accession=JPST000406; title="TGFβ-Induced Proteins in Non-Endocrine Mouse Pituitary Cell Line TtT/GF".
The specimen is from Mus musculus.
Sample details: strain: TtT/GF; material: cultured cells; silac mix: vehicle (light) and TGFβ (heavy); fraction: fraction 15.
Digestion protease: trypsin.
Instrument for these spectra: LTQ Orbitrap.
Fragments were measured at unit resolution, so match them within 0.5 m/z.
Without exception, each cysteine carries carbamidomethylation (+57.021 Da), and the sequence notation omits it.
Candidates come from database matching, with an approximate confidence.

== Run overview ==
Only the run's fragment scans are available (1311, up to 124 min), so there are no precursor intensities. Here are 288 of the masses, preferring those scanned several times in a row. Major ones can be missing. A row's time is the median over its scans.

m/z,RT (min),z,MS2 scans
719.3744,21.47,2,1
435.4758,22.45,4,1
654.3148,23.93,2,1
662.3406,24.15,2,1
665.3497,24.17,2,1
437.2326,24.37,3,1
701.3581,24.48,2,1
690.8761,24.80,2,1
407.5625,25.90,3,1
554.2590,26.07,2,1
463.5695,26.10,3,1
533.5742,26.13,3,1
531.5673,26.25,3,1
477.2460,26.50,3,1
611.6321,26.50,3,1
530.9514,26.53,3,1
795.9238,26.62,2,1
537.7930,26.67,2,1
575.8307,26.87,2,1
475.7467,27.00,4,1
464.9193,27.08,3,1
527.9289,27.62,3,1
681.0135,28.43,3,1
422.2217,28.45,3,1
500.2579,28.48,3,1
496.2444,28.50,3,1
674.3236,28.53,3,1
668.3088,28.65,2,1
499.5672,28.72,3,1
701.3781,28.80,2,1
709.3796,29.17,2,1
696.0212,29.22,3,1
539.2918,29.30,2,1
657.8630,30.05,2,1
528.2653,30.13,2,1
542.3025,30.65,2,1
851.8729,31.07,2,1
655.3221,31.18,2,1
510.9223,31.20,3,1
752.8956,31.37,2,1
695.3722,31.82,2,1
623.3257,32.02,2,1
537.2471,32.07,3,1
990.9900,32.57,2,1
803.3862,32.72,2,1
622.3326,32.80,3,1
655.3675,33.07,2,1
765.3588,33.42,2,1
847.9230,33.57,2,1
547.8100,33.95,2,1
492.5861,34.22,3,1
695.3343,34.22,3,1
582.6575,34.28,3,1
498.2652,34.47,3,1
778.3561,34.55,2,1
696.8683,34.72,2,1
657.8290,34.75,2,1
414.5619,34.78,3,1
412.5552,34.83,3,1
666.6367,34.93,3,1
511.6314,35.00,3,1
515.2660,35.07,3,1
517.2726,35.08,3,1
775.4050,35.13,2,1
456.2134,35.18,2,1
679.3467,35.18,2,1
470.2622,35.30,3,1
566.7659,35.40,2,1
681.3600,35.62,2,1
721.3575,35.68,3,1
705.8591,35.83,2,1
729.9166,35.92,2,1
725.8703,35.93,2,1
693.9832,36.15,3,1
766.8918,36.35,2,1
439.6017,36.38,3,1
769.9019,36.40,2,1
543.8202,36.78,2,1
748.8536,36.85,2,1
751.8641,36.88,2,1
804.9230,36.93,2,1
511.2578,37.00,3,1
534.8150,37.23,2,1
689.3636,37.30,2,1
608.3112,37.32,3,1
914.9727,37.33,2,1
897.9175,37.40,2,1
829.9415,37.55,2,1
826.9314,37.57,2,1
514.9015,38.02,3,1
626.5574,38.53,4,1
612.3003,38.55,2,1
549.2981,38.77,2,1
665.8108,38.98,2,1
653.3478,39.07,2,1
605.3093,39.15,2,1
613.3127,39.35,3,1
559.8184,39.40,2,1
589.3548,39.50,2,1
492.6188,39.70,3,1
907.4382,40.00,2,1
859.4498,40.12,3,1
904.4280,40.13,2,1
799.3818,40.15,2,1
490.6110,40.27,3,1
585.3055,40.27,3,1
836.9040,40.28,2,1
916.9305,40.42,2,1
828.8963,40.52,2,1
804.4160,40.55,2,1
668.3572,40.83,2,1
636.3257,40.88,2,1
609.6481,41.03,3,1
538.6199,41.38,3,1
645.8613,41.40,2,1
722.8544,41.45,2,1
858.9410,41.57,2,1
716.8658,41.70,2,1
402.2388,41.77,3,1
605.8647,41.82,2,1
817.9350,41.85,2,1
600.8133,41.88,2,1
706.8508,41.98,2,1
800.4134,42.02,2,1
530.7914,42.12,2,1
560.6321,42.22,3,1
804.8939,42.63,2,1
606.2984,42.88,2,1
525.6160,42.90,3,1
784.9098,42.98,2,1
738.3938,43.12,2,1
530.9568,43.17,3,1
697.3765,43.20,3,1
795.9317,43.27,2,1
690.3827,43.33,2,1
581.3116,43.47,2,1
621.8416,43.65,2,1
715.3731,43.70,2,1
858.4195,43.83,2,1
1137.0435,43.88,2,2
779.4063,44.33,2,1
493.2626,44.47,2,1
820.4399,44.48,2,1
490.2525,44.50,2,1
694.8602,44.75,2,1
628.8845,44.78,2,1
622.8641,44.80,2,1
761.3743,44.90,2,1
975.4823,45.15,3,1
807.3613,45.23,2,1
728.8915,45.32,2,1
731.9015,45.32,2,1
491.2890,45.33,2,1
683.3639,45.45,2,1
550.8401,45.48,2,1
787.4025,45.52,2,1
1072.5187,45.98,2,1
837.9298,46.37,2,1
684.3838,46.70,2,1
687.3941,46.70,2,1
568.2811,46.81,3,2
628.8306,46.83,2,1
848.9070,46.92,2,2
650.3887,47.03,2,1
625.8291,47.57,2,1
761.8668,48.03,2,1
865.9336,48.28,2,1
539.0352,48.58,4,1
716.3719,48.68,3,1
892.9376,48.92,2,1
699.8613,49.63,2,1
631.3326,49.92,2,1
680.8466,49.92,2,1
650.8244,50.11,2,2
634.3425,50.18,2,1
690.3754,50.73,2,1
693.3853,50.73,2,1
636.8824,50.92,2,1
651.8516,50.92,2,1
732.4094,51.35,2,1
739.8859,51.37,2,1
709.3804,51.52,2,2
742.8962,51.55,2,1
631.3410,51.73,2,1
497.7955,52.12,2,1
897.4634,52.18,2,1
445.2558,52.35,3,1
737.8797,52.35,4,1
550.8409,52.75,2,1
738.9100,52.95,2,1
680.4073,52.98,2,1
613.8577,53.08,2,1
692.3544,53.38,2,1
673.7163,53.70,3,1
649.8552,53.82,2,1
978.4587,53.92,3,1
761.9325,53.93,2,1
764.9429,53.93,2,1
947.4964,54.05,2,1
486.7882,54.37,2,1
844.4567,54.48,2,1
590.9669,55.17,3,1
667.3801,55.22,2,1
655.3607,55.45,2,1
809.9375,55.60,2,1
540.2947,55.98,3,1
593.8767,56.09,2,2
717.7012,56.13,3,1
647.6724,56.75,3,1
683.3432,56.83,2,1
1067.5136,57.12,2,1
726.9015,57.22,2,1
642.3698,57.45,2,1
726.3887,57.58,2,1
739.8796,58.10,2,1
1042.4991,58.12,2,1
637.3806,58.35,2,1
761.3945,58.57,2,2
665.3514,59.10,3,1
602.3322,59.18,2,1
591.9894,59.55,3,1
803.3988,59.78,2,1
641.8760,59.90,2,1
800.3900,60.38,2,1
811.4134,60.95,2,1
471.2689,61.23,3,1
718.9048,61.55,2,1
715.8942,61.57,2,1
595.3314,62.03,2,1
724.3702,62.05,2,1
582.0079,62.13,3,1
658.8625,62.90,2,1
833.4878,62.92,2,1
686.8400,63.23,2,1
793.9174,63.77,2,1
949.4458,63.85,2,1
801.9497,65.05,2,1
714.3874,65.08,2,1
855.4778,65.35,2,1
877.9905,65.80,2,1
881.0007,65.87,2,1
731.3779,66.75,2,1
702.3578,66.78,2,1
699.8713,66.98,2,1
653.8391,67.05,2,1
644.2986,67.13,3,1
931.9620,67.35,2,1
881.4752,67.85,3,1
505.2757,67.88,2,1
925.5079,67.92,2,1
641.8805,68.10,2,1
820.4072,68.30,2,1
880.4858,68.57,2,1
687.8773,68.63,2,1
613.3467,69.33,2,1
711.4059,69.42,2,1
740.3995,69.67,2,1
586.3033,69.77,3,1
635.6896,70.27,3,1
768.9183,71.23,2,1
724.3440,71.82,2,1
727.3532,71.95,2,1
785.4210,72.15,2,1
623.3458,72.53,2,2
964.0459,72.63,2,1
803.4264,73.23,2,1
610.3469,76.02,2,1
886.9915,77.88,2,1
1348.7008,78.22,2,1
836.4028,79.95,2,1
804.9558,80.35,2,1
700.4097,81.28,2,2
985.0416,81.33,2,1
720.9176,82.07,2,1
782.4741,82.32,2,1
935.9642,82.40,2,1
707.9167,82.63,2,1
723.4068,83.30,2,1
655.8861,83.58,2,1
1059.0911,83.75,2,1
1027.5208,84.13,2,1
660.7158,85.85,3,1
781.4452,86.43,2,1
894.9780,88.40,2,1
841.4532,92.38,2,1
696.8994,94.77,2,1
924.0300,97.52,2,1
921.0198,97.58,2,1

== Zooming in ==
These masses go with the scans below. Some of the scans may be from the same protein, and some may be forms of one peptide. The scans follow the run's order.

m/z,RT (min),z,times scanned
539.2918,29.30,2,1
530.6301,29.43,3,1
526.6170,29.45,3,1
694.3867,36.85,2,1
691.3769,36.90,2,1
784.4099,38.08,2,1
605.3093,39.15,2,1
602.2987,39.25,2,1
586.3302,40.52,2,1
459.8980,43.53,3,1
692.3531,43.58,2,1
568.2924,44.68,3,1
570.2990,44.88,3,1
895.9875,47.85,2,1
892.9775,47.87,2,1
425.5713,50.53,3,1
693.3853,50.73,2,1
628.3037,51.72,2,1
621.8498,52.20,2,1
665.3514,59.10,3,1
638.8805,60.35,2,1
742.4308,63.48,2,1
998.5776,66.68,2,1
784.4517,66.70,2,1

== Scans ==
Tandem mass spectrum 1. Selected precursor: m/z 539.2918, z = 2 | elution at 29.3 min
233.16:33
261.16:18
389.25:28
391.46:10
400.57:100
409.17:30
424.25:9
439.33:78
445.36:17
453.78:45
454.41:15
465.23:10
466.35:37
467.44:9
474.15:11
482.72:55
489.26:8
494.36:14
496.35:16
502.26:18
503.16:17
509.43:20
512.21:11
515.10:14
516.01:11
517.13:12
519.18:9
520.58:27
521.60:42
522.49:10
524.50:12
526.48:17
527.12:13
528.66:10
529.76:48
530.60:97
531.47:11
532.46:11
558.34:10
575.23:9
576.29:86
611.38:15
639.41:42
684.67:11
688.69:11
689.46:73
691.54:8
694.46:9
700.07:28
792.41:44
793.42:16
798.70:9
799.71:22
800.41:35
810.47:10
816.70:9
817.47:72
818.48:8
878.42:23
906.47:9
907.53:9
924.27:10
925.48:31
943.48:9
Fragment annotation:
439.33 y(4)
576.29 y(5) +H
689.46 y(6) +I
817.47 y(7) +Q
482.72 y(8)++ +F
261.16 b(2) +LF
389.25 b(3) +Q
502.26 b(4) +I
639.41 b(5) +H
810.47 b(7) +GN
925.48 b(8) +D
558.34 y(5)-H2O
792.41 b(7)-H2O
907.53 b(8)-H2O
233.16 a(2)
530.60 precursor-H2O++
818.48 y(7) iso1
Peptide matches: {"LFQIHGNDK[Label:13C(6)]": "confident"}

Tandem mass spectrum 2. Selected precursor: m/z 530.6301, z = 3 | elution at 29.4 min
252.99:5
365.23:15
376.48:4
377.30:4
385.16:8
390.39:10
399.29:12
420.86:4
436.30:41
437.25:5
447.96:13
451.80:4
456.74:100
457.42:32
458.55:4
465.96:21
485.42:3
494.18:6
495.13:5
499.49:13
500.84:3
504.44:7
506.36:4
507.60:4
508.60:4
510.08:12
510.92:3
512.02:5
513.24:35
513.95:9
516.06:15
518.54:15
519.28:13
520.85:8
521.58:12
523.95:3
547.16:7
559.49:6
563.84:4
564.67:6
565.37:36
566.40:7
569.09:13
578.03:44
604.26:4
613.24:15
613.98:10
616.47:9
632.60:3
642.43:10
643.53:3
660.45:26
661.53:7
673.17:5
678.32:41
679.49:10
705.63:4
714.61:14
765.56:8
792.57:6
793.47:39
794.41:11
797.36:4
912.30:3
Fragment annotation:
365.23 y(3) +PSR[Label:13C(6)]
436.30 y(4) +A
565.37 y(5) +E
678.32 y(6) +L
793.47 y(7) +D
465.96 y(8)++ +H
616.47 y(11)++ +VTT
714.61 y(13)++ +PV
559.49 b(5)
660.45 b(6) +T
399.29 b(7)++ +H
456.74 b(8)++ +D
513.24 b(9)++ +L
578.03 b(10)++ +E
613.24 b(11)++ +A
642.43 b(6)-H2O
390.39 b(7)-H2O++
447.96 b(8)-H2O++
569.09 b(10)-H2O++
437.25 y(4) iso1
566.40 y(5) iso1
643.53 b(6)-H2O iso1
661.53 b(6) iso1
679.49 y(6) iso1
794.41 y(7) iso1
Peptide matches: {"R[Label:13C(6)]PVVTTHDLEAPSR[Label:13C(6)]": "confident"}

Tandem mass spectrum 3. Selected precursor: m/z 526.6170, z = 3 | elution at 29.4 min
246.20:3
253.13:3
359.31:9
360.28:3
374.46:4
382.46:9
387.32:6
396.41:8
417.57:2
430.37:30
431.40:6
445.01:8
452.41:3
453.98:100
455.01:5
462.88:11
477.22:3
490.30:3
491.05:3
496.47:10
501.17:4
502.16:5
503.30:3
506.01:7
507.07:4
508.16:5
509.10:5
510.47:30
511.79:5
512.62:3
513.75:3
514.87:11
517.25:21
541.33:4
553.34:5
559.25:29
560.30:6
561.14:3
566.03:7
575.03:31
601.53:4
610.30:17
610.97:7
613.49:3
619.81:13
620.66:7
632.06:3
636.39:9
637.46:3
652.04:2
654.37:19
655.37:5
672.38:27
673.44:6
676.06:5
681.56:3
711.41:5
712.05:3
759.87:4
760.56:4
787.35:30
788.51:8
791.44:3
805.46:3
Fragment annotation:
359.31 y(3) +PSR
430.37 y(4) +A
559.25 y(5) +E
672.38 y(6) +L
787.35 y(7) +D
462.88 y(8)++ +H
711.41 y(13)++
553.34 b(5)
791.44 b(7) +TH
453.98 b(8)++ +D
510.47 b(9)++ +L
575.03 b(10)++ +E
610.30 b(11)++ +A
636.39 b(6)-H2O
654.37 b(6) or y(6)-H2O
360.28 y(3) iso1
431.40 y(4) iso1
560.30 y(5) iso1
673.44 y(6) iso1
788.51 y(7) iso1
Peptide matches: {"RPVVTTHDLEAPSR": "confident"}

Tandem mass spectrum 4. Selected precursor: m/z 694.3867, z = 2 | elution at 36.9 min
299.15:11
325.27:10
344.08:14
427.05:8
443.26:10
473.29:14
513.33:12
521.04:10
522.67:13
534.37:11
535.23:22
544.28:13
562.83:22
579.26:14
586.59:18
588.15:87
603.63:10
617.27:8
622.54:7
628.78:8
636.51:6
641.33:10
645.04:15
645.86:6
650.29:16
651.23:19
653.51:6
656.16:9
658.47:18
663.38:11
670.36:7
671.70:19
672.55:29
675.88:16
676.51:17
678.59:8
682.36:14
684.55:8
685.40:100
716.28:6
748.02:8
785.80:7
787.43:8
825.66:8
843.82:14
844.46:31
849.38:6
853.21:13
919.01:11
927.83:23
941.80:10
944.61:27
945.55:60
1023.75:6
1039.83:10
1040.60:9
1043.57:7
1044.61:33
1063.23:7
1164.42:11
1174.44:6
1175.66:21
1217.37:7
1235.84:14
Fragment annotation:
325.27 y(3) +TAK[Label:13C(6)]
535.23 y(5) +PI
672.55 y(6) +H
787.43 y(7) +D
844.46 y(8) +G
945.55 y(9) +T
473.29 y(9)++
1044.61 y(10) +V
1175.66 y(11) +M
588.15 y(11)++
645.04 y(12)++ +I
344.08 b(3) +VIM
443.26 b(4) +V
544.28 b(5) +T
716.28 b(7) +GD
1235.84 b(12)
685.40 precursor-H2O++
Peptide matches: {"VIMVTGDHPITAK[Label:13C(6)]": "confident"}

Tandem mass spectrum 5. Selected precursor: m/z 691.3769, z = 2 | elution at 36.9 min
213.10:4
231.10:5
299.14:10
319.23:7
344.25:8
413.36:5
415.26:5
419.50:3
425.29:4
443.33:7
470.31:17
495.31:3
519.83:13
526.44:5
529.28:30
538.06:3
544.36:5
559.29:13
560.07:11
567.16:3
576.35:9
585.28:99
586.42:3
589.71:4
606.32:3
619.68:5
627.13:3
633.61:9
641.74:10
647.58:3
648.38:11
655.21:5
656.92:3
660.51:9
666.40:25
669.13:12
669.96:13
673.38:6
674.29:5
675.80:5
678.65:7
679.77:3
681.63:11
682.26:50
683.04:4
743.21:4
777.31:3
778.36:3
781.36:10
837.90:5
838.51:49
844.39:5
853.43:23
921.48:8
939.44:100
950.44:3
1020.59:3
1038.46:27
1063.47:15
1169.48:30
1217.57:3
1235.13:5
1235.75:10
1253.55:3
Relative to scan 4, the neutral mass is about 6.02 Da lighter. Shared peaks include that scan's b(3), b(4), b(5) and b(12). Shifted by that mass: that scan's y(3) to 319.23, y(5) to 529.28, y(6) to 666.40, y(7) to 781.36, y(8) to 838.51.
Fragment annotation:
319.23 y(3) +TAK
529.28 y(5) +PI
666.40 y(6) +H
781.36 y(7) +D
838.51 y(8) +G
939.44 y(9) +T
470.31 y(9)++
1038.46 y(10) +V
519.83 y(10)++
1169.48 y(11) +M
585.28 y(11)++
641.74 y(12)++ +I
213.10 b(2) +VI
344.25 b(3) +M
443.33 b(4) +V
544.36 b(5) +T
853.43 b(8) +GDH
950.44 b(9) +P
1063.47 b(10) +I
1235.75 b(12) +TA
648.38 y(6)-H2O
921.48 y(9)-H2O
1020.59 y(10)-H2O
576.35 y(11)-H2O++
425.29 b(4)-H2O
526.44 b(5)-H2O
1217.57 b(12)-H2O
682.26 precursor-H2O++
Peptide matches: {"VIMVTGDHPITAK": "confident"}

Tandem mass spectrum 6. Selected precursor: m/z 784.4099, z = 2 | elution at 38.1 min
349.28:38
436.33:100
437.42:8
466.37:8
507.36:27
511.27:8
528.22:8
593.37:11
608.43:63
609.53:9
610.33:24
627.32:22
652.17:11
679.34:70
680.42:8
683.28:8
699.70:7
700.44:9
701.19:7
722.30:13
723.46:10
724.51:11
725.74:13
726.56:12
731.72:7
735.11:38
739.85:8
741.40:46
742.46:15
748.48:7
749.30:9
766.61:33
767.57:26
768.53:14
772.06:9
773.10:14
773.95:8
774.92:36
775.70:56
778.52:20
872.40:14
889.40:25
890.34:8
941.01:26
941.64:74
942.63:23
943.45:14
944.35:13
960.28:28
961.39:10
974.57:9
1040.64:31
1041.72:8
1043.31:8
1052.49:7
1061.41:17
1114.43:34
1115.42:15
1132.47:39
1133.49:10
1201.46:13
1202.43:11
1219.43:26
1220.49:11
Fragment annotation:
349.28 y(3) +PAR[Label:13C(6)]
436.33 y(4) +S
507.36 y(5) +A
608.43 y(6) +T
679.34 y(7) +A
778.52 y(8) +V
941.64 y(9) +Y
1040.64 y(10) +V
699.70 y(13)++ +DNQ
528.22 b(5)
627.32 b(6) +V
889.40 b(8) +YV
1061.41 b(10) +AT
1132.47 b(11) +A
1219.43 b(12) +S
511.27 b(5)-NH3
610.33 b(6)-NH3
872.40 b(8)-NH3
1043.31 b(10)-H2O
775.70 precursor-H2O++
437.42 y(4) iso1
609.53 y(6) iso1
680.42 y(7) iso1
890.34 b(8) iso1
942.63 y(9) iso1
1041.72 y(10) iso1
1133.49 b(11) iso1
1220.49 b(12) iso1
Peptide matches: {"AVDNQVYVATASPAR[Label:13C(6)]": "confident"}

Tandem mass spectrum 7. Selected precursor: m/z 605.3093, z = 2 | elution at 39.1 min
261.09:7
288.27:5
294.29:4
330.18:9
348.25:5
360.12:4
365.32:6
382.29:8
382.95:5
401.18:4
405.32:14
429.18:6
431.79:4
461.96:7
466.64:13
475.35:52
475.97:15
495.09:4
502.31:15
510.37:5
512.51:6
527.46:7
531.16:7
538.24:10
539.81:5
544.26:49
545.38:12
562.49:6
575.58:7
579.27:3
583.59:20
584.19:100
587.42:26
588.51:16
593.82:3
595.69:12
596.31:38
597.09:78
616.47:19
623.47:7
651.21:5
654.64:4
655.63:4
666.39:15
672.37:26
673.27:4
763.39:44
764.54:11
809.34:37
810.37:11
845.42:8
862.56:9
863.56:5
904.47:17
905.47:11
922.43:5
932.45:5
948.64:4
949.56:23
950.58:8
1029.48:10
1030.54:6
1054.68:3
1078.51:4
Fragment annotation:
294.29 y(2) +IR[Label:13C(6)]
365.32 y(3) +A
502.31 y(4) +H
616.47 y(5) +N
763.39 y(6) +F
382.29 y(6)++
862.56 y(7) +V
431.79 y(7)++
949.56 y(8) +S
475.35 y(8)++
1078.51 y(9) +E
539.81 y(9)++
261.09 b(2) +ME
1029.48 b(9)
932.45 y(8)-NH3
330.18 b(3)-H2O
429.18 b(4)-H2O
596.31 precursor-H2O++
764.54 y(6) iso1
863.56 y(7) iso1
950.58 y(8) iso1
1030.54 b(9) iso1
Peptide matches: {"MESVFNHAIR[Label:13C(6)]": "confident"}

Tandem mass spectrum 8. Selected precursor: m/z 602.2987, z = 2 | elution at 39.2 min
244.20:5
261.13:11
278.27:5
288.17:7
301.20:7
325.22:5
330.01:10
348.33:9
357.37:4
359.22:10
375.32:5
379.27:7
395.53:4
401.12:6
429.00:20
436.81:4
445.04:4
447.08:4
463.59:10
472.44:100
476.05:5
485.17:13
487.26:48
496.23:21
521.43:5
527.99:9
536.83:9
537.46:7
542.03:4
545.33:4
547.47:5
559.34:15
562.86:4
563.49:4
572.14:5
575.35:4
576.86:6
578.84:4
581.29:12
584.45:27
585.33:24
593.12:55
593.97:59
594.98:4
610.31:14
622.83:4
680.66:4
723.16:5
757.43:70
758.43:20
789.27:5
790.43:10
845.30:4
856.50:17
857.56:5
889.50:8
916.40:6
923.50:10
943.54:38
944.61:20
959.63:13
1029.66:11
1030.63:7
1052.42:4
Compared with scan 7, the neutral mass is about 6.02 Da lighter. Recurring here: scan 7's b(2). Moved by the same mass: scan 7's y(2) to 288.17, y(3) to 359.22, y(4) to 496.23, y(5) to 610.31, y(6) to 757.43.
Fragment annotation:
288.17 y(2) +IR
359.22 y(3) +A
496.23 y(4) +H
610.31 y(5) +N
757.43 y(6) +F
379.27 y(6)++
856.50 y(7) +V
429.00 y(7)++
943.54 y(8) +S
472.44 y(8)++
536.83 y(9)++ +E
261.13 b(2) +ME
348.33 b(3) +S
447.08 b(4) +V
845.30 b(7) +FNH
916.40 b(8) +A
527.99 y(9)-H2O++
330.01 b(3)-H2O
593.12 precursor-H2O++
758.43 y(6) iso1
857.56 y(7) iso1
944.61 y(8) iso1
Peptide matches: {"MESVFNHAIR": "confident"}

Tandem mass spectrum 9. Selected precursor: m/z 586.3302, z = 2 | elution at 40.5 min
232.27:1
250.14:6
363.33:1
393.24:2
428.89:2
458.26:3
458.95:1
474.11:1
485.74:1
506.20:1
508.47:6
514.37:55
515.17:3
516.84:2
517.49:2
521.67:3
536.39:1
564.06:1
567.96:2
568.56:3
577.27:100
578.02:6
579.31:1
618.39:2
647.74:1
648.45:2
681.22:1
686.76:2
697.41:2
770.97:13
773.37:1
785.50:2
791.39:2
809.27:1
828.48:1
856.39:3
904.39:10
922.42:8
Fragment annotation:
250.14 y(2) +PK[Label:13C(6)]
648.45 y(6)
785.50 y(7) +H
393.24 y(7)++
856.39 y(8) +A
922.42 b(8)
458.26 y(4)-H2O
904.39 b(8)-H2O
Peptide matches: {"EWAHATIIPK[Label:13C(6)]": "confident"}

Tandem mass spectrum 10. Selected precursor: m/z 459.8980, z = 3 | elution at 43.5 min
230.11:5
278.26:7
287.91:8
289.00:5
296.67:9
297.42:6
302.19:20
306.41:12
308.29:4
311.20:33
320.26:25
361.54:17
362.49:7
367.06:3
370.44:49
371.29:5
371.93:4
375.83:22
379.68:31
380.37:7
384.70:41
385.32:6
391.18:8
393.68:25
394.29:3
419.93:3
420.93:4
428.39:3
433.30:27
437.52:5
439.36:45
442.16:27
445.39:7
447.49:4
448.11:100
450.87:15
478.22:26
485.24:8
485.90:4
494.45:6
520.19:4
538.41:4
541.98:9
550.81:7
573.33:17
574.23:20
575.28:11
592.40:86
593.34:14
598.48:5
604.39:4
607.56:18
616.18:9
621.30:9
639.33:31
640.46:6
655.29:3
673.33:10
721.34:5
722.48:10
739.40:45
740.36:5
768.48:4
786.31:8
Fragment annotation:
278.26 y(2) +MK
391.18 y(3) +I
478.22 y(4) +S
592.40 y(5) +N
296.67 y(5)++
739.40 y(6) +F
370.44 y(6)++
420.93 y(7)++ +T
604.39 y(10)++ +HET
308.29 b(3) +GIH
538.41 b(5) +ET
639.33 b(6) +T
320.26 b(6)++
786.31 b(7) +F
393.68 b(7)++
450.87 b(8)++ +N
494.45 b(9)++ +S
550.81 b(10)++ +I
616.18 b(11)++ +M
574.23 y(5)-H2O
621.30 b(6)-H2O
311.20 b(6)-H2O++
384.70 b(7)-H2O++
485.24 b(9)-H2O++
541.98 b(10)-H2O++
593.34 y(5) iso1
640.46 b(6) iso1
740.36 y(6) iso1
Peptide matches: {"GIHETTFNSIMK": "confident"}

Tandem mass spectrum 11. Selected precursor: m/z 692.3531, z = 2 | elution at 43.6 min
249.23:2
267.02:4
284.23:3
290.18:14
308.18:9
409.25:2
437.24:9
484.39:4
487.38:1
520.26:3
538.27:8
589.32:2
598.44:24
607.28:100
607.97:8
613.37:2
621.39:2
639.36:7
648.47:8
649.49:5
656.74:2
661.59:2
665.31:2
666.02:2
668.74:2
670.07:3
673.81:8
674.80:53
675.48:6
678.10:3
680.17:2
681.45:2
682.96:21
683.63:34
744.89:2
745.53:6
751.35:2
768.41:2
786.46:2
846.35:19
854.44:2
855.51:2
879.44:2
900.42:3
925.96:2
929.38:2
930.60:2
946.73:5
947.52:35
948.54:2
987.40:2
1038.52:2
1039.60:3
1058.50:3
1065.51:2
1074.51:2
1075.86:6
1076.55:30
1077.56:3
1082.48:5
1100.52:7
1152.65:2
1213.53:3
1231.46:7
Relative to scan 10, the neutral mass is about 6.02 Da heavier. Recurring here: scan 10's b(3), b(5), b(6) and b(7). Moved by the same mass, divided by the ion's charge: that scan's y(2) to 284.23, y(4) to 484.39, y(6) to 745.53, y(10)++ to 607.28.
Fragment annotation:
284.23 y(2) +MK[Label:13C(6)]
484.39 y(4) +SI
745.53 y(6) +FN
846.35 y(7) +T
947.52 y(8) +T
1076.55 y(9) +E
607.28 y(10)++ +H
308.18 b(3) +GIH
437.24 b(4) +E
538.27 b(5) +T
639.36 b(6) +T
786.46 b(7) +F
900.42 b(8) +N
1100.52 b(10) +SI
1231.46 b(11) +M
1058.50 y(9)-H2O
290.18 b(3)-H2O
520.26 b(5)-H2O
621.39 b(6)-H2O
768.41 b(7)-H2O
1082.48 b(10)-H2O
598.44 y(5) or y(10)-H2O++
683.63 precursor-H2O++
948.54 y(8) iso1
1077.56 y(9) iso1
Peptide matches: {"GIHETTFNSIMK[Label:13C(6)]": "confident"}

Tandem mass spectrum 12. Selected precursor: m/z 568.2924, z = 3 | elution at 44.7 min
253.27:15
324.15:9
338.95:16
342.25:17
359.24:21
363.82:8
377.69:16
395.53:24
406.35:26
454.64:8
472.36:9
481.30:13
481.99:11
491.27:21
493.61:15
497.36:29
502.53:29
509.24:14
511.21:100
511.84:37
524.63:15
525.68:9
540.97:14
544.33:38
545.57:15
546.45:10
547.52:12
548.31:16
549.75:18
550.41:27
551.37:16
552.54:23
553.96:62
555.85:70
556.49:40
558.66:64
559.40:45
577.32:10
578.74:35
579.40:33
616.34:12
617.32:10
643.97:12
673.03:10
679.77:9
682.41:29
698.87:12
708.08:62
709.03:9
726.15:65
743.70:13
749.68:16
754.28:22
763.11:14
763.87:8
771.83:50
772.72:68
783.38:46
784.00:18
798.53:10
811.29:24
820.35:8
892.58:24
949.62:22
Fragment annotation:
359.24 y(3) +PSR
472.36 y(4) +L
682.41 y(6) +LP
892.58 y(8) +PL
949.62 y(9) +G
726.15 y(14)++
783.38 y(15)++ +D
253.27 b(2) +HD
754.28 b(7)
377.69 b(7)++
811.29 b(8) +G
406.35 b(8)++
454.64 b(9)++ +P
511.21 b(10)++ +L
673.03 b(13)++ +LPL
616.34 b(12)++ or y(12)++
Peptide matches: {"HDGYGSHGPLLPLPSR": "confident"}

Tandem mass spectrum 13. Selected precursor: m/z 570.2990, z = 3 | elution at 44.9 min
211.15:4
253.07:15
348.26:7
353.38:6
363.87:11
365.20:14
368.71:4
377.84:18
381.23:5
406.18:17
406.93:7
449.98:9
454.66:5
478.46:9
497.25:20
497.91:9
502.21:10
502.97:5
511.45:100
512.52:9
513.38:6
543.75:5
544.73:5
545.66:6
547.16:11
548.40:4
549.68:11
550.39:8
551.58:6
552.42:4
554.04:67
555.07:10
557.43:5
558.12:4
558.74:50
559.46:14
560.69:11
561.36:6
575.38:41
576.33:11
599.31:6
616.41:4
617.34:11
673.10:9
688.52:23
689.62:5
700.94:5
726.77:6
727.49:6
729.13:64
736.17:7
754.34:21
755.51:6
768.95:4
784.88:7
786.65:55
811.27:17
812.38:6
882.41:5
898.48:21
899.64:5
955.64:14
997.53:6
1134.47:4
Relative to scan 12, this peptide measures about 6.02 Da heavier. Recurring here: that scan's b(2), b(7), b(7)++, b(8), b(8)++, b(9)++, b(10)++ and b(13)++. Moved by the same mass, divided by the ion's charge: scan 12's y(3) to 365.20, y(6) to 688.52, y(8) to 898.48, y(9) to 955.64, y(14)++ to 729.13.
Fragment annotation:
365.20 y(3) +PSR[Label:13C(6)]
575.38 y(5) +PL
688.52 y(6) +L
898.48 y(8) +PL
449.98 y(8)++
955.64 y(9) +G
547.16 y(10)++ +H
729.13 y(14)++
786.65 y(15)++ +D
253.07 b(2) +HD
617.34 b(6)
754.34 b(7) +H
377.84 b(7)++
811.27 b(8) +G
406.18 b(8)++
454.66 b(9)++ +P
511.45 b(10)++ +L
1134.47 b(11) +L
616.41 b(12)++ +P
673.10 b(13)++ +L
348.26 y(3)-NH3
557.43 y(5)-H2O
599.31 b(6)-H2O
558.74 b(11)-H2O++
478.46 y(9)++ or y(4)
502.21 a(5) or b(10)-H2O++
576.33 y(5) iso1
689.62 y(6) iso1
755.51 b(7) iso1
812.38 b(8) iso1
899.64 y(8) iso1
Peptide matches: {"HDGYGSHGPLLPLPSR[Label:13C(6)]": "confident"}

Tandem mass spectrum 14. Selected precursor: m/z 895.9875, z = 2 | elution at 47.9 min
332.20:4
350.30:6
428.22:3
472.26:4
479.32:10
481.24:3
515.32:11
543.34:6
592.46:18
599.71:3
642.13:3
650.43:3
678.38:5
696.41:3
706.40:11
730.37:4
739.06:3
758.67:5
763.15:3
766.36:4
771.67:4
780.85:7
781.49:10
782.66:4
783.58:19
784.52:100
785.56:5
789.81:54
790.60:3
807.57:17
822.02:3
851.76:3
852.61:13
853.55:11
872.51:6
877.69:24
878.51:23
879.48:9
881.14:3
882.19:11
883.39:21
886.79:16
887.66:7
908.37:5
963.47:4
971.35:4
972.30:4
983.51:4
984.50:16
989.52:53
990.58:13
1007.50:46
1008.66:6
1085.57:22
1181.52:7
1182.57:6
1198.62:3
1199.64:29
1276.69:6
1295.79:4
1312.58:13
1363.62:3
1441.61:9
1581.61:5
Fragment annotation:
428.22 y(4)
515.32 y(5) +S
784.52 y(8) +PTA
883.39 y(9) +V
984.50 y(10) +T
1085.57 y(11) +T
543.34 y(11)++
1199.64 y(12) +N
1312.58 y(13) +L
1441.61 y(14) +E
789.81 y(15)++ +H
350.30 b(3) +IVH
479.32 b(4) +E
592.46 b(5) +L
706.40 b(6) +N
807.57 b(7) +T
908.37 b(8) +T
1007.50 b(9) +V
1276.69 b(12) +PTA
1363.62 b(13) +S
766.36 y(8)-H2O
1181.52 y(12)-H2O
1295.79 y(13)-NH3
332.20 b(3)-H2O
989.52 b(9)-H2O
678.38 a(6)
886.79 precursor-H2O++
785.56 y(8) iso1
1008.66 b(9) iso1
Peptide matches: {"IVHELNTTVPTASFAGK[Label:13C(6)]": "confident"}

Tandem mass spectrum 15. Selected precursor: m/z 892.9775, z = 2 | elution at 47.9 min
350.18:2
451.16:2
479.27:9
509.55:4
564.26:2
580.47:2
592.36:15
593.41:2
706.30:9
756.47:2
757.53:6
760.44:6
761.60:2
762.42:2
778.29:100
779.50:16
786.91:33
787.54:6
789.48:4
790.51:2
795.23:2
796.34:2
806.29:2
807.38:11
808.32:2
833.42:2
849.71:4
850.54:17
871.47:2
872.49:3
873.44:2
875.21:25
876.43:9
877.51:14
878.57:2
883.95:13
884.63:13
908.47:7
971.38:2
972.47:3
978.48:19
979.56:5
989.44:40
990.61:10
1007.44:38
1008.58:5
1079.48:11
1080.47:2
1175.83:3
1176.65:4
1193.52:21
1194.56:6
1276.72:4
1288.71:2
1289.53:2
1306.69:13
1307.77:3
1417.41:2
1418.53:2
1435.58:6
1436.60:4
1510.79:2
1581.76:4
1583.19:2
Compared with scan 14, the neutral mass is about 6.02 Da lighter. Recurring here: scan 14's b(3), b(4), b(5), b(6), b(7), b(8), b(9) and b(12). Shifted by that mass: scan 14's y(8) to 778.29, y(9) to 877.51, y(10) to 978.48, y(11) to 1079.48, y(12) to 1193.52.
Fragment annotation:
778.29 y(8)
877.51 y(9) +V
978.48 y(10) +T
1079.48 y(11) +T
1193.52 y(12) +N
1306.69 y(13) +L
1435.58 y(14) +E
786.91 y(15)++ +H
350.18 b(3) +IVH
479.27 b(4) +E
592.36 b(5) +L
706.30 b(6) +N
807.38 b(7) +T
908.47 b(8) +T
1007.44 b(9) +V
1276.72 b(12) +PTA
1510.79 b(14) +SF
1581.76 b(15) +A
760.44 y(8)-H2O
1176.65 y(12)-NH3
1288.71 y(13)-H2O
789.48 b(7)-H2O
989.44 b(9)-H2O
883.95 precursor-H2O++
593.41 b(5) iso1
761.60 y(8)-H2O iso1
808.32 b(7) iso1
878.57 y(9) iso1
990.61 b(9)-H2O iso1
1008.58 b(9) iso1
1080.47 y(11) iso1
1194.56 y(12) iso1
1289.53 y(13)-H2O iso1
1307.77 y(13) iso1
1436.60 y(14) iso1
Peptide matches: {"IVHELNTTVPTASFAGK": "confident"}

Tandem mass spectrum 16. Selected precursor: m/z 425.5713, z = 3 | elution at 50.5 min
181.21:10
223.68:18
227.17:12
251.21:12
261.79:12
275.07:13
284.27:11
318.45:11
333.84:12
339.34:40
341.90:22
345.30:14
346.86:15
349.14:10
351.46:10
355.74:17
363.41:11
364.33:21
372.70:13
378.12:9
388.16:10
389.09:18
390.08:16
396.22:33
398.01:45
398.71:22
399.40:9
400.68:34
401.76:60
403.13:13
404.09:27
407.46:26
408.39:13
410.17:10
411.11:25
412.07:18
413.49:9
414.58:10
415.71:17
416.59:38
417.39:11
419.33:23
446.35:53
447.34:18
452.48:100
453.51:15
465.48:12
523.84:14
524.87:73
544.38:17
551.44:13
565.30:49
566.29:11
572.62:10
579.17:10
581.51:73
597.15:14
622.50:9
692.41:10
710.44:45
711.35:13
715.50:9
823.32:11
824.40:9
Fragment annotation:
339.34 y(2) +WK[Label:13C(6)]
452.48 y(3) +L
565.30 y(4) +L
363.41 y(5)++ +C
524.87 y(8)++ +HEG
581.51 y(9)++ +I
227.17 b(2) +LI
364.33 b(3) +H
710.44 b(6) +EGC
355.74 b(6)++
692.41 b(6)-H2O
453.51 y(3) iso1
566.29 y(4) iso1
711.35 b(6) iso1
Peptide matches: {"LIHEGCLLWK[Label:13C(6)]": "confident"}

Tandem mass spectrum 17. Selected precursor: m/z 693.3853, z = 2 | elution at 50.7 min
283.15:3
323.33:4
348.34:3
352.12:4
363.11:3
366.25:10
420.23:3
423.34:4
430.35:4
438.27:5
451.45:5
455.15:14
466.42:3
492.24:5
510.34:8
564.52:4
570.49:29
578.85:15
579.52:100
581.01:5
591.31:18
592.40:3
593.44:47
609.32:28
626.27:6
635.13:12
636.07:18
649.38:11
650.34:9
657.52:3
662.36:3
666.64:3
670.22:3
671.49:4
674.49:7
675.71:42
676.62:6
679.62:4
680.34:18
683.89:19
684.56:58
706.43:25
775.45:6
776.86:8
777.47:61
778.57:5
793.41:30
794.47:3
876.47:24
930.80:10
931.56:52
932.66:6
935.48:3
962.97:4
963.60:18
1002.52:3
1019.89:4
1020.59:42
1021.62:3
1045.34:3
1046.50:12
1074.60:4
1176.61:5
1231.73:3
Fragment annotation:
593.44 y(5)
706.43 y(6) +L
777.47 y(7) +A
876.47 y(8) +V
963.60 y(9) +S
1020.59 y(10) +G
579.52 y(11)++ +H
366.25 b(3) +VEH
423.34 b(4) +G
510.34 b(5) +S
609.32 b(6) +V
680.34 b(7) +A
793.41 b(8) +L
1074.60 b(11) +PAI
1002.52 y(10)-H2O
570.49 y(11)-H2O++
492.24 b(5)-H2O
591.31 b(6)-H2O
662.36 b(7)-H2O
775.45 b(8)-H2O
684.56 precursor-H2O++
592.40 b(6)-H2O iso1
778.57 y(7) iso1
794.47 b(8) iso1
1021.62 y(10) iso1
Peptide matches: {"VEHGSVALPAIMR[Label:13C(6)]": "confident"}

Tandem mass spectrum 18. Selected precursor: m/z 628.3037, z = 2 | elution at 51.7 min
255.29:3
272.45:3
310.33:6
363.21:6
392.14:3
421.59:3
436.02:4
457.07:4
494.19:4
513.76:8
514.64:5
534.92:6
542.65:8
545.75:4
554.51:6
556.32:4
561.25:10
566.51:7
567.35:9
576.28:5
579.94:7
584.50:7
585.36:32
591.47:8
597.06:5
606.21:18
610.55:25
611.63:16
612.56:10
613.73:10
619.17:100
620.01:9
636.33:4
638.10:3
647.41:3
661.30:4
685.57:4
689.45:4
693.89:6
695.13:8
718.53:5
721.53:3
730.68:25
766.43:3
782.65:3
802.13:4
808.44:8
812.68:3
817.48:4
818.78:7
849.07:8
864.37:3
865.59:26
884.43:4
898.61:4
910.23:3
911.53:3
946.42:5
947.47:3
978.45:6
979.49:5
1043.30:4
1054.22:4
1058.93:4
Fragment annotation:
457.07 y(3) +FER[Label:13C(6)]
808.44 y(6) +STY
865.59 y(7) +G
978.45 y(8) +I
636.33 b(7)
946.42 b(9) +YF
363.21 a(4)
619.17 precursor-H2O++
947.47 b(9) iso1
Peptide matches: {"GGYIGSTYFER[Label:13C(6)]": "confident"}

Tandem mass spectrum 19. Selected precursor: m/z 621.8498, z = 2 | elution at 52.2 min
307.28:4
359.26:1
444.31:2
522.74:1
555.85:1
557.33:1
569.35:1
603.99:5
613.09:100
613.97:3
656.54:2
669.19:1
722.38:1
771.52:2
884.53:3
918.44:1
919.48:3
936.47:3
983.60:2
Fragment annotation:
307.28 y(3) +PGK[Label:13C(6)]
884.53 y(8)
983.60 y(9) +V
359.26 b(3) +QMV
936.47 b(8)
569.35 b(5)-H2O
919.48 b(8)-NH3
613.09 precursor-H2O++
Peptide matches: {"QMVIDVLHPGK[Label:13C(6)]": "confident"}

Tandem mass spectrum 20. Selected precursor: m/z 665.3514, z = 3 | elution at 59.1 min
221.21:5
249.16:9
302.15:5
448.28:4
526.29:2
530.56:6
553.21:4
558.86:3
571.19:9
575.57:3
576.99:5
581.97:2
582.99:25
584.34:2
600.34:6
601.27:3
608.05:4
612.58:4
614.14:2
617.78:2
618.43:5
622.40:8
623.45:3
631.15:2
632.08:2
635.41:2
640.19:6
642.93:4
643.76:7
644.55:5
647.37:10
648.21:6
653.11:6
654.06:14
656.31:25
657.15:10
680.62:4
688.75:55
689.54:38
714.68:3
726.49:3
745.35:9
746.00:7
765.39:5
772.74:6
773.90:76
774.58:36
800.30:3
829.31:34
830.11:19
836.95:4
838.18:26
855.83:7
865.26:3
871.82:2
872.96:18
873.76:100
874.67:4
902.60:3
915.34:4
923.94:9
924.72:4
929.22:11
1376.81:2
Fragment annotation:
526.29 y(9)++
1376.81 y(12) +PDL
688.75 y(12)++
745.35 y(13)++ +L
773.90 y(14)++ +G
838.18 y(15)++ +Q
873.76 y(16)++ +A
923.94 y(17)++ +T
249.16 b(2) +FT
448.28 b(4) +AQ
618.43 b(6) +GL
302.15 b(3)-H2O
600.34 b(6)-H2O
221.21 a(2)
582.99 y(10)++ or y(16)+++
Peptide matches: {"FTAQGLPDLNHSQVYAVK[Label:13C(6)]": "confident"}

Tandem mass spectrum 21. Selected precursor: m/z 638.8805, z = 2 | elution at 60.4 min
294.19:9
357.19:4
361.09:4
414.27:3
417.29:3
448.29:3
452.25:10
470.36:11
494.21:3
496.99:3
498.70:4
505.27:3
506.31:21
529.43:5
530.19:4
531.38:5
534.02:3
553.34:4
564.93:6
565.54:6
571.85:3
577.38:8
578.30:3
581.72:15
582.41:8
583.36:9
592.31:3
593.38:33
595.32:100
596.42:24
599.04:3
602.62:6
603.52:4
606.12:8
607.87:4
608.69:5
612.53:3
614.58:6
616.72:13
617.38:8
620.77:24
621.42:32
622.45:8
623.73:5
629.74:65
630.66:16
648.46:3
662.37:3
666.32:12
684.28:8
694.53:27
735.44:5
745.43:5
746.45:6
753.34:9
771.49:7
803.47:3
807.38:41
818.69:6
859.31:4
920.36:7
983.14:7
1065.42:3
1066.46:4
Fragment annotation:
294.19 y(2) +LR[Label:13C(6)]
506.31 y(4) +PD
593.38 y(5) +S
694.53 y(6) +T
807.38 y(7) +L
582.41 y(11)++
357.19 b(4)
470.36 b(5) +I
583.36 b(6) +L
684.28 b(7) +T
771.49 b(8) +S
452.25 b(5)-H2O
666.32 b(7)-H2O
753.34 b(8)-H2O
629.74 precursor-H2O++
Peptide matches: {"IAATILTSPDLR[Label:13C(6)]": "confident"}

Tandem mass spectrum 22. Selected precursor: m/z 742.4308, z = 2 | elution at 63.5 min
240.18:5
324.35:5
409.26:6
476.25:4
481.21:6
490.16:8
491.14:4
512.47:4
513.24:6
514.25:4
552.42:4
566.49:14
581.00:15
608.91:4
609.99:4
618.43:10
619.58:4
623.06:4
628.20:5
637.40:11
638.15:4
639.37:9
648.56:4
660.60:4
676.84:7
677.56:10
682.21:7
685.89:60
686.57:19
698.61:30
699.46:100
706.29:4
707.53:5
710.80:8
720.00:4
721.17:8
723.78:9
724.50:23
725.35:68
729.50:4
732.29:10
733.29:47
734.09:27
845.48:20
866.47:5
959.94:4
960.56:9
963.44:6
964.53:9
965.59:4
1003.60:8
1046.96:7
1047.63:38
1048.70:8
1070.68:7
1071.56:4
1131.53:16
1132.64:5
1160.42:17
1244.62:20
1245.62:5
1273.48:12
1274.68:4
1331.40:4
Fragment annotation:
240.18 y(2) +SK[Label:13C(6)]
481.21 y(4) +QI
618.43 y(5) +H
732.29 y(6) +N
845.48 y(7) +L
960.56 y(8) +D
1047.63 y(9) +S
1160.42 y(10) +L
581.00 y(10)++
1273.48 y(11) +L
637.40 y(11)++
685.89 y(12)++ +P
324.35 b(3) +IPL
639.37 b(6) +LSD
866.47 b(8) +LN
1003.60 b(9) +H
1131.53 b(10) +Q
566.49 b(10)++
1244.62 b(11) +I
409.26 a(4)
724.50 a(7)
733.29 precursor-H2O++
619.58 y(5) iso1
1048.70 y(9) iso1
1132.64 b(10) iso1
1245.62 b(11) iso1
1274.68 y(11) iso1
Peptide matches: {"IPLLSDLNHQISK[Label:13C(6)]": "confident"}

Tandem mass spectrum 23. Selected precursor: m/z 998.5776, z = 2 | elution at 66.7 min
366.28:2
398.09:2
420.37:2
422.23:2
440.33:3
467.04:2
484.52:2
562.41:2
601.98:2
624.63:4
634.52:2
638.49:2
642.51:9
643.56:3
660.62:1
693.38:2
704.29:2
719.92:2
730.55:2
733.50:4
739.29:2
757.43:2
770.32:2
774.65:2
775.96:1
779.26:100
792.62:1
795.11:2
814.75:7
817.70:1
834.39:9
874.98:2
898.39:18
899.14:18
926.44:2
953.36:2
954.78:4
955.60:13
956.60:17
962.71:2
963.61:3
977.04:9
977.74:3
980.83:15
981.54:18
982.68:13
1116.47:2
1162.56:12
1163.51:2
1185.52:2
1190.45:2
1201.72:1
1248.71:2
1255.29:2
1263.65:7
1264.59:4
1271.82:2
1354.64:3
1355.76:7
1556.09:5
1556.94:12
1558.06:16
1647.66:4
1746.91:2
Fragment annotation:
642.51 y(6)
1162.56 y(12)
1263.65 y(13) +T
1556.94 y(16) +PPV
779.26 y(16)++
814.75 y(17)++ +A
898.39 y(19)++ +PA
440.33 b(5)
733.50 b(8) +PPV
834.39 b(9) +T
1354.64 b(15)
1647.66 b(18) +PPV
1746.91 b(19) +V
977.74 y(10)-NH3
643.56 y(6) iso1
1163.51 y(12) iso1
1264.59 y(13) iso1
Peptide matches: {"AEPAAPPVTPAAPALPPVVPK[Label:13C(6)]": "confident"}

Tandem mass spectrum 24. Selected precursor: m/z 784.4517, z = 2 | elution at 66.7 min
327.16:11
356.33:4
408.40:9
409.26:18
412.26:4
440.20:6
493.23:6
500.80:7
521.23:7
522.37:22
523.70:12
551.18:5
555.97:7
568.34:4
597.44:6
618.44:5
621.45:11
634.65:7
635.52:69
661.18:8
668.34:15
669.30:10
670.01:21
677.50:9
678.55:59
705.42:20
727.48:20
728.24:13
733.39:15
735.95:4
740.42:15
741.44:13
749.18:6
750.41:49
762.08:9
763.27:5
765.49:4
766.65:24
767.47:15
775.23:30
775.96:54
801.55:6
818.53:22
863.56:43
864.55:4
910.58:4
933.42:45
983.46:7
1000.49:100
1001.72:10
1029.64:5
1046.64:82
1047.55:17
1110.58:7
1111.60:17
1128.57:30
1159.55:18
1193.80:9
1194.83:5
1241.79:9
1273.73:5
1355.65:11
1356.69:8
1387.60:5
Fragment annotation:
409.26 y(3) +NNR[Label:13C(6)]
522.37 y(4) +L
635.52 y(5) +L
750.41 y(6) +D
863.56 y(7) +L
1000.49 y(8) +H
500.80 y(8)++
1128.57 y(9) +Q
1241.79 y(10) +L
621.45 y(10)++
1355.65 y(11) +N
678.55 y(11)++
327.16 b(3) +LVN
440.20 b(4) +L
568.34 b(5) +Q
705.42 b(6) +H
818.53 b(7) +L
933.42 b(8) +D
1046.64 b(9) +L
1273.73 b(11) +LN
618.44 y(5)-NH3
733.39 y(6)-NH3
1110.58 y(9)-H2O
1111.60 y(9)-NH3
555.97 y(9)-H2O++
801.55 b(7)-NH3
1029.64 b(9)-NH3
412.26 a(4)
775.23 precursor-H2O++
864.55 y(7) iso1
1047.55 b(9) iso1
1356.69 y(11) iso1
Peptide matches: {"LVNLQHLDLLNNR[Label:13C(6)]": "confident"}

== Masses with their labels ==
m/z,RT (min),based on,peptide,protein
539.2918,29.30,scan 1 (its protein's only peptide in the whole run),LFQIHGNDK[Label:13C(6)],Avil (rests on one peptide)
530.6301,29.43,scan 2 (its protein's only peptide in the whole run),R[Label:13C(6)]PVVTTHDLEAPSR[Label:13C(6)],Map1s (rests on one peptide)
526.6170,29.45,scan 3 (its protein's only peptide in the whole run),RPVVTTHDLEAPSR,Map1s (rests on one peptide)
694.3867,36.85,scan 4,VIMVTGDHPITAK[Label:13C(6)],Atp1a1 (or a close relative)
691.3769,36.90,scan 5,VIMVTGDHPITAK,Atp1a1 (or a close relative)
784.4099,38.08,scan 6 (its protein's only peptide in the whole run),AVDNQVYVATASPAR[Label:13C(6)],Nit2 (rests on one peptide)
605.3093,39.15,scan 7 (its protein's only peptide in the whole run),MESVFNHAIR[Label:13C(6)],Cyfip1 (rests on one peptide)
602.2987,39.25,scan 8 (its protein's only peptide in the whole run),MESVFNHAIR,Cyfip1 (rests on one peptide)
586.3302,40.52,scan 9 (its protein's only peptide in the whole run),EWAHATIIPK[Label:13C(6)],Ppp2r1a (rests on one peptide)
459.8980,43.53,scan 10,GIHETTFNSIMK,Actg1 (or a close relative)
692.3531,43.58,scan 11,GIHETTFNSIMK[Label:13C(6)],Actg1 (or a close relative)
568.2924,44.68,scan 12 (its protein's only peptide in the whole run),HDGYGSHGPLLPLPSR,Hnrnpll (rests on one peptide)
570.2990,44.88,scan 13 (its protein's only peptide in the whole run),HDGYGSHGPLLPLPSR[Label:13C(6)],Hnrnpll (rests on one peptide)
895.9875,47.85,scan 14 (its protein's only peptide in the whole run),IVHELNTTVPTASFAGK[Label:13C(6)],Mix23 (rests on one peptide)
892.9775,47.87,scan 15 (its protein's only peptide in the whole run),IVHELNTTVPTASFAGK,Mix23 (rests on one peptide)
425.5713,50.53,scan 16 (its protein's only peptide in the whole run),LIHEGCLLWK[Label:13C(6)],Arhgef2 (rests on one peptide)
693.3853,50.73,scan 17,VEHGSVALPAIMR[Label:13C(6)],Tln1
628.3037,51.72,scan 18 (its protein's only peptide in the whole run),GGYIGSTYFER[Label:13C(6)],Ube2m (rests on one peptide)
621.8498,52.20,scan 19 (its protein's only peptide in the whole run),QMVIDVLHPGK[Label:13C(6)],Rps24 (rests on one peptide)
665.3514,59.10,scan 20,FTAQGLPDLNHSQVYAVK[Label:13C(6)],Upf1
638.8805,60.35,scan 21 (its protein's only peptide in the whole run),IAATILTSPDLR[Label:13C(6)],Got2 (rests on one peptide)
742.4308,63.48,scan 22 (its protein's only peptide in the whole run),IPLLSDLNHQISK[Label:13C(6)],Prdx4 (rests on one peptide)
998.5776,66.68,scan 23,AEPAAPPVTPAAPALPPVVPK[Label:13C(6)],Prrc2a
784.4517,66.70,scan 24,LVNLQHLDLLNNR[Label:13C(6)],Lrrc59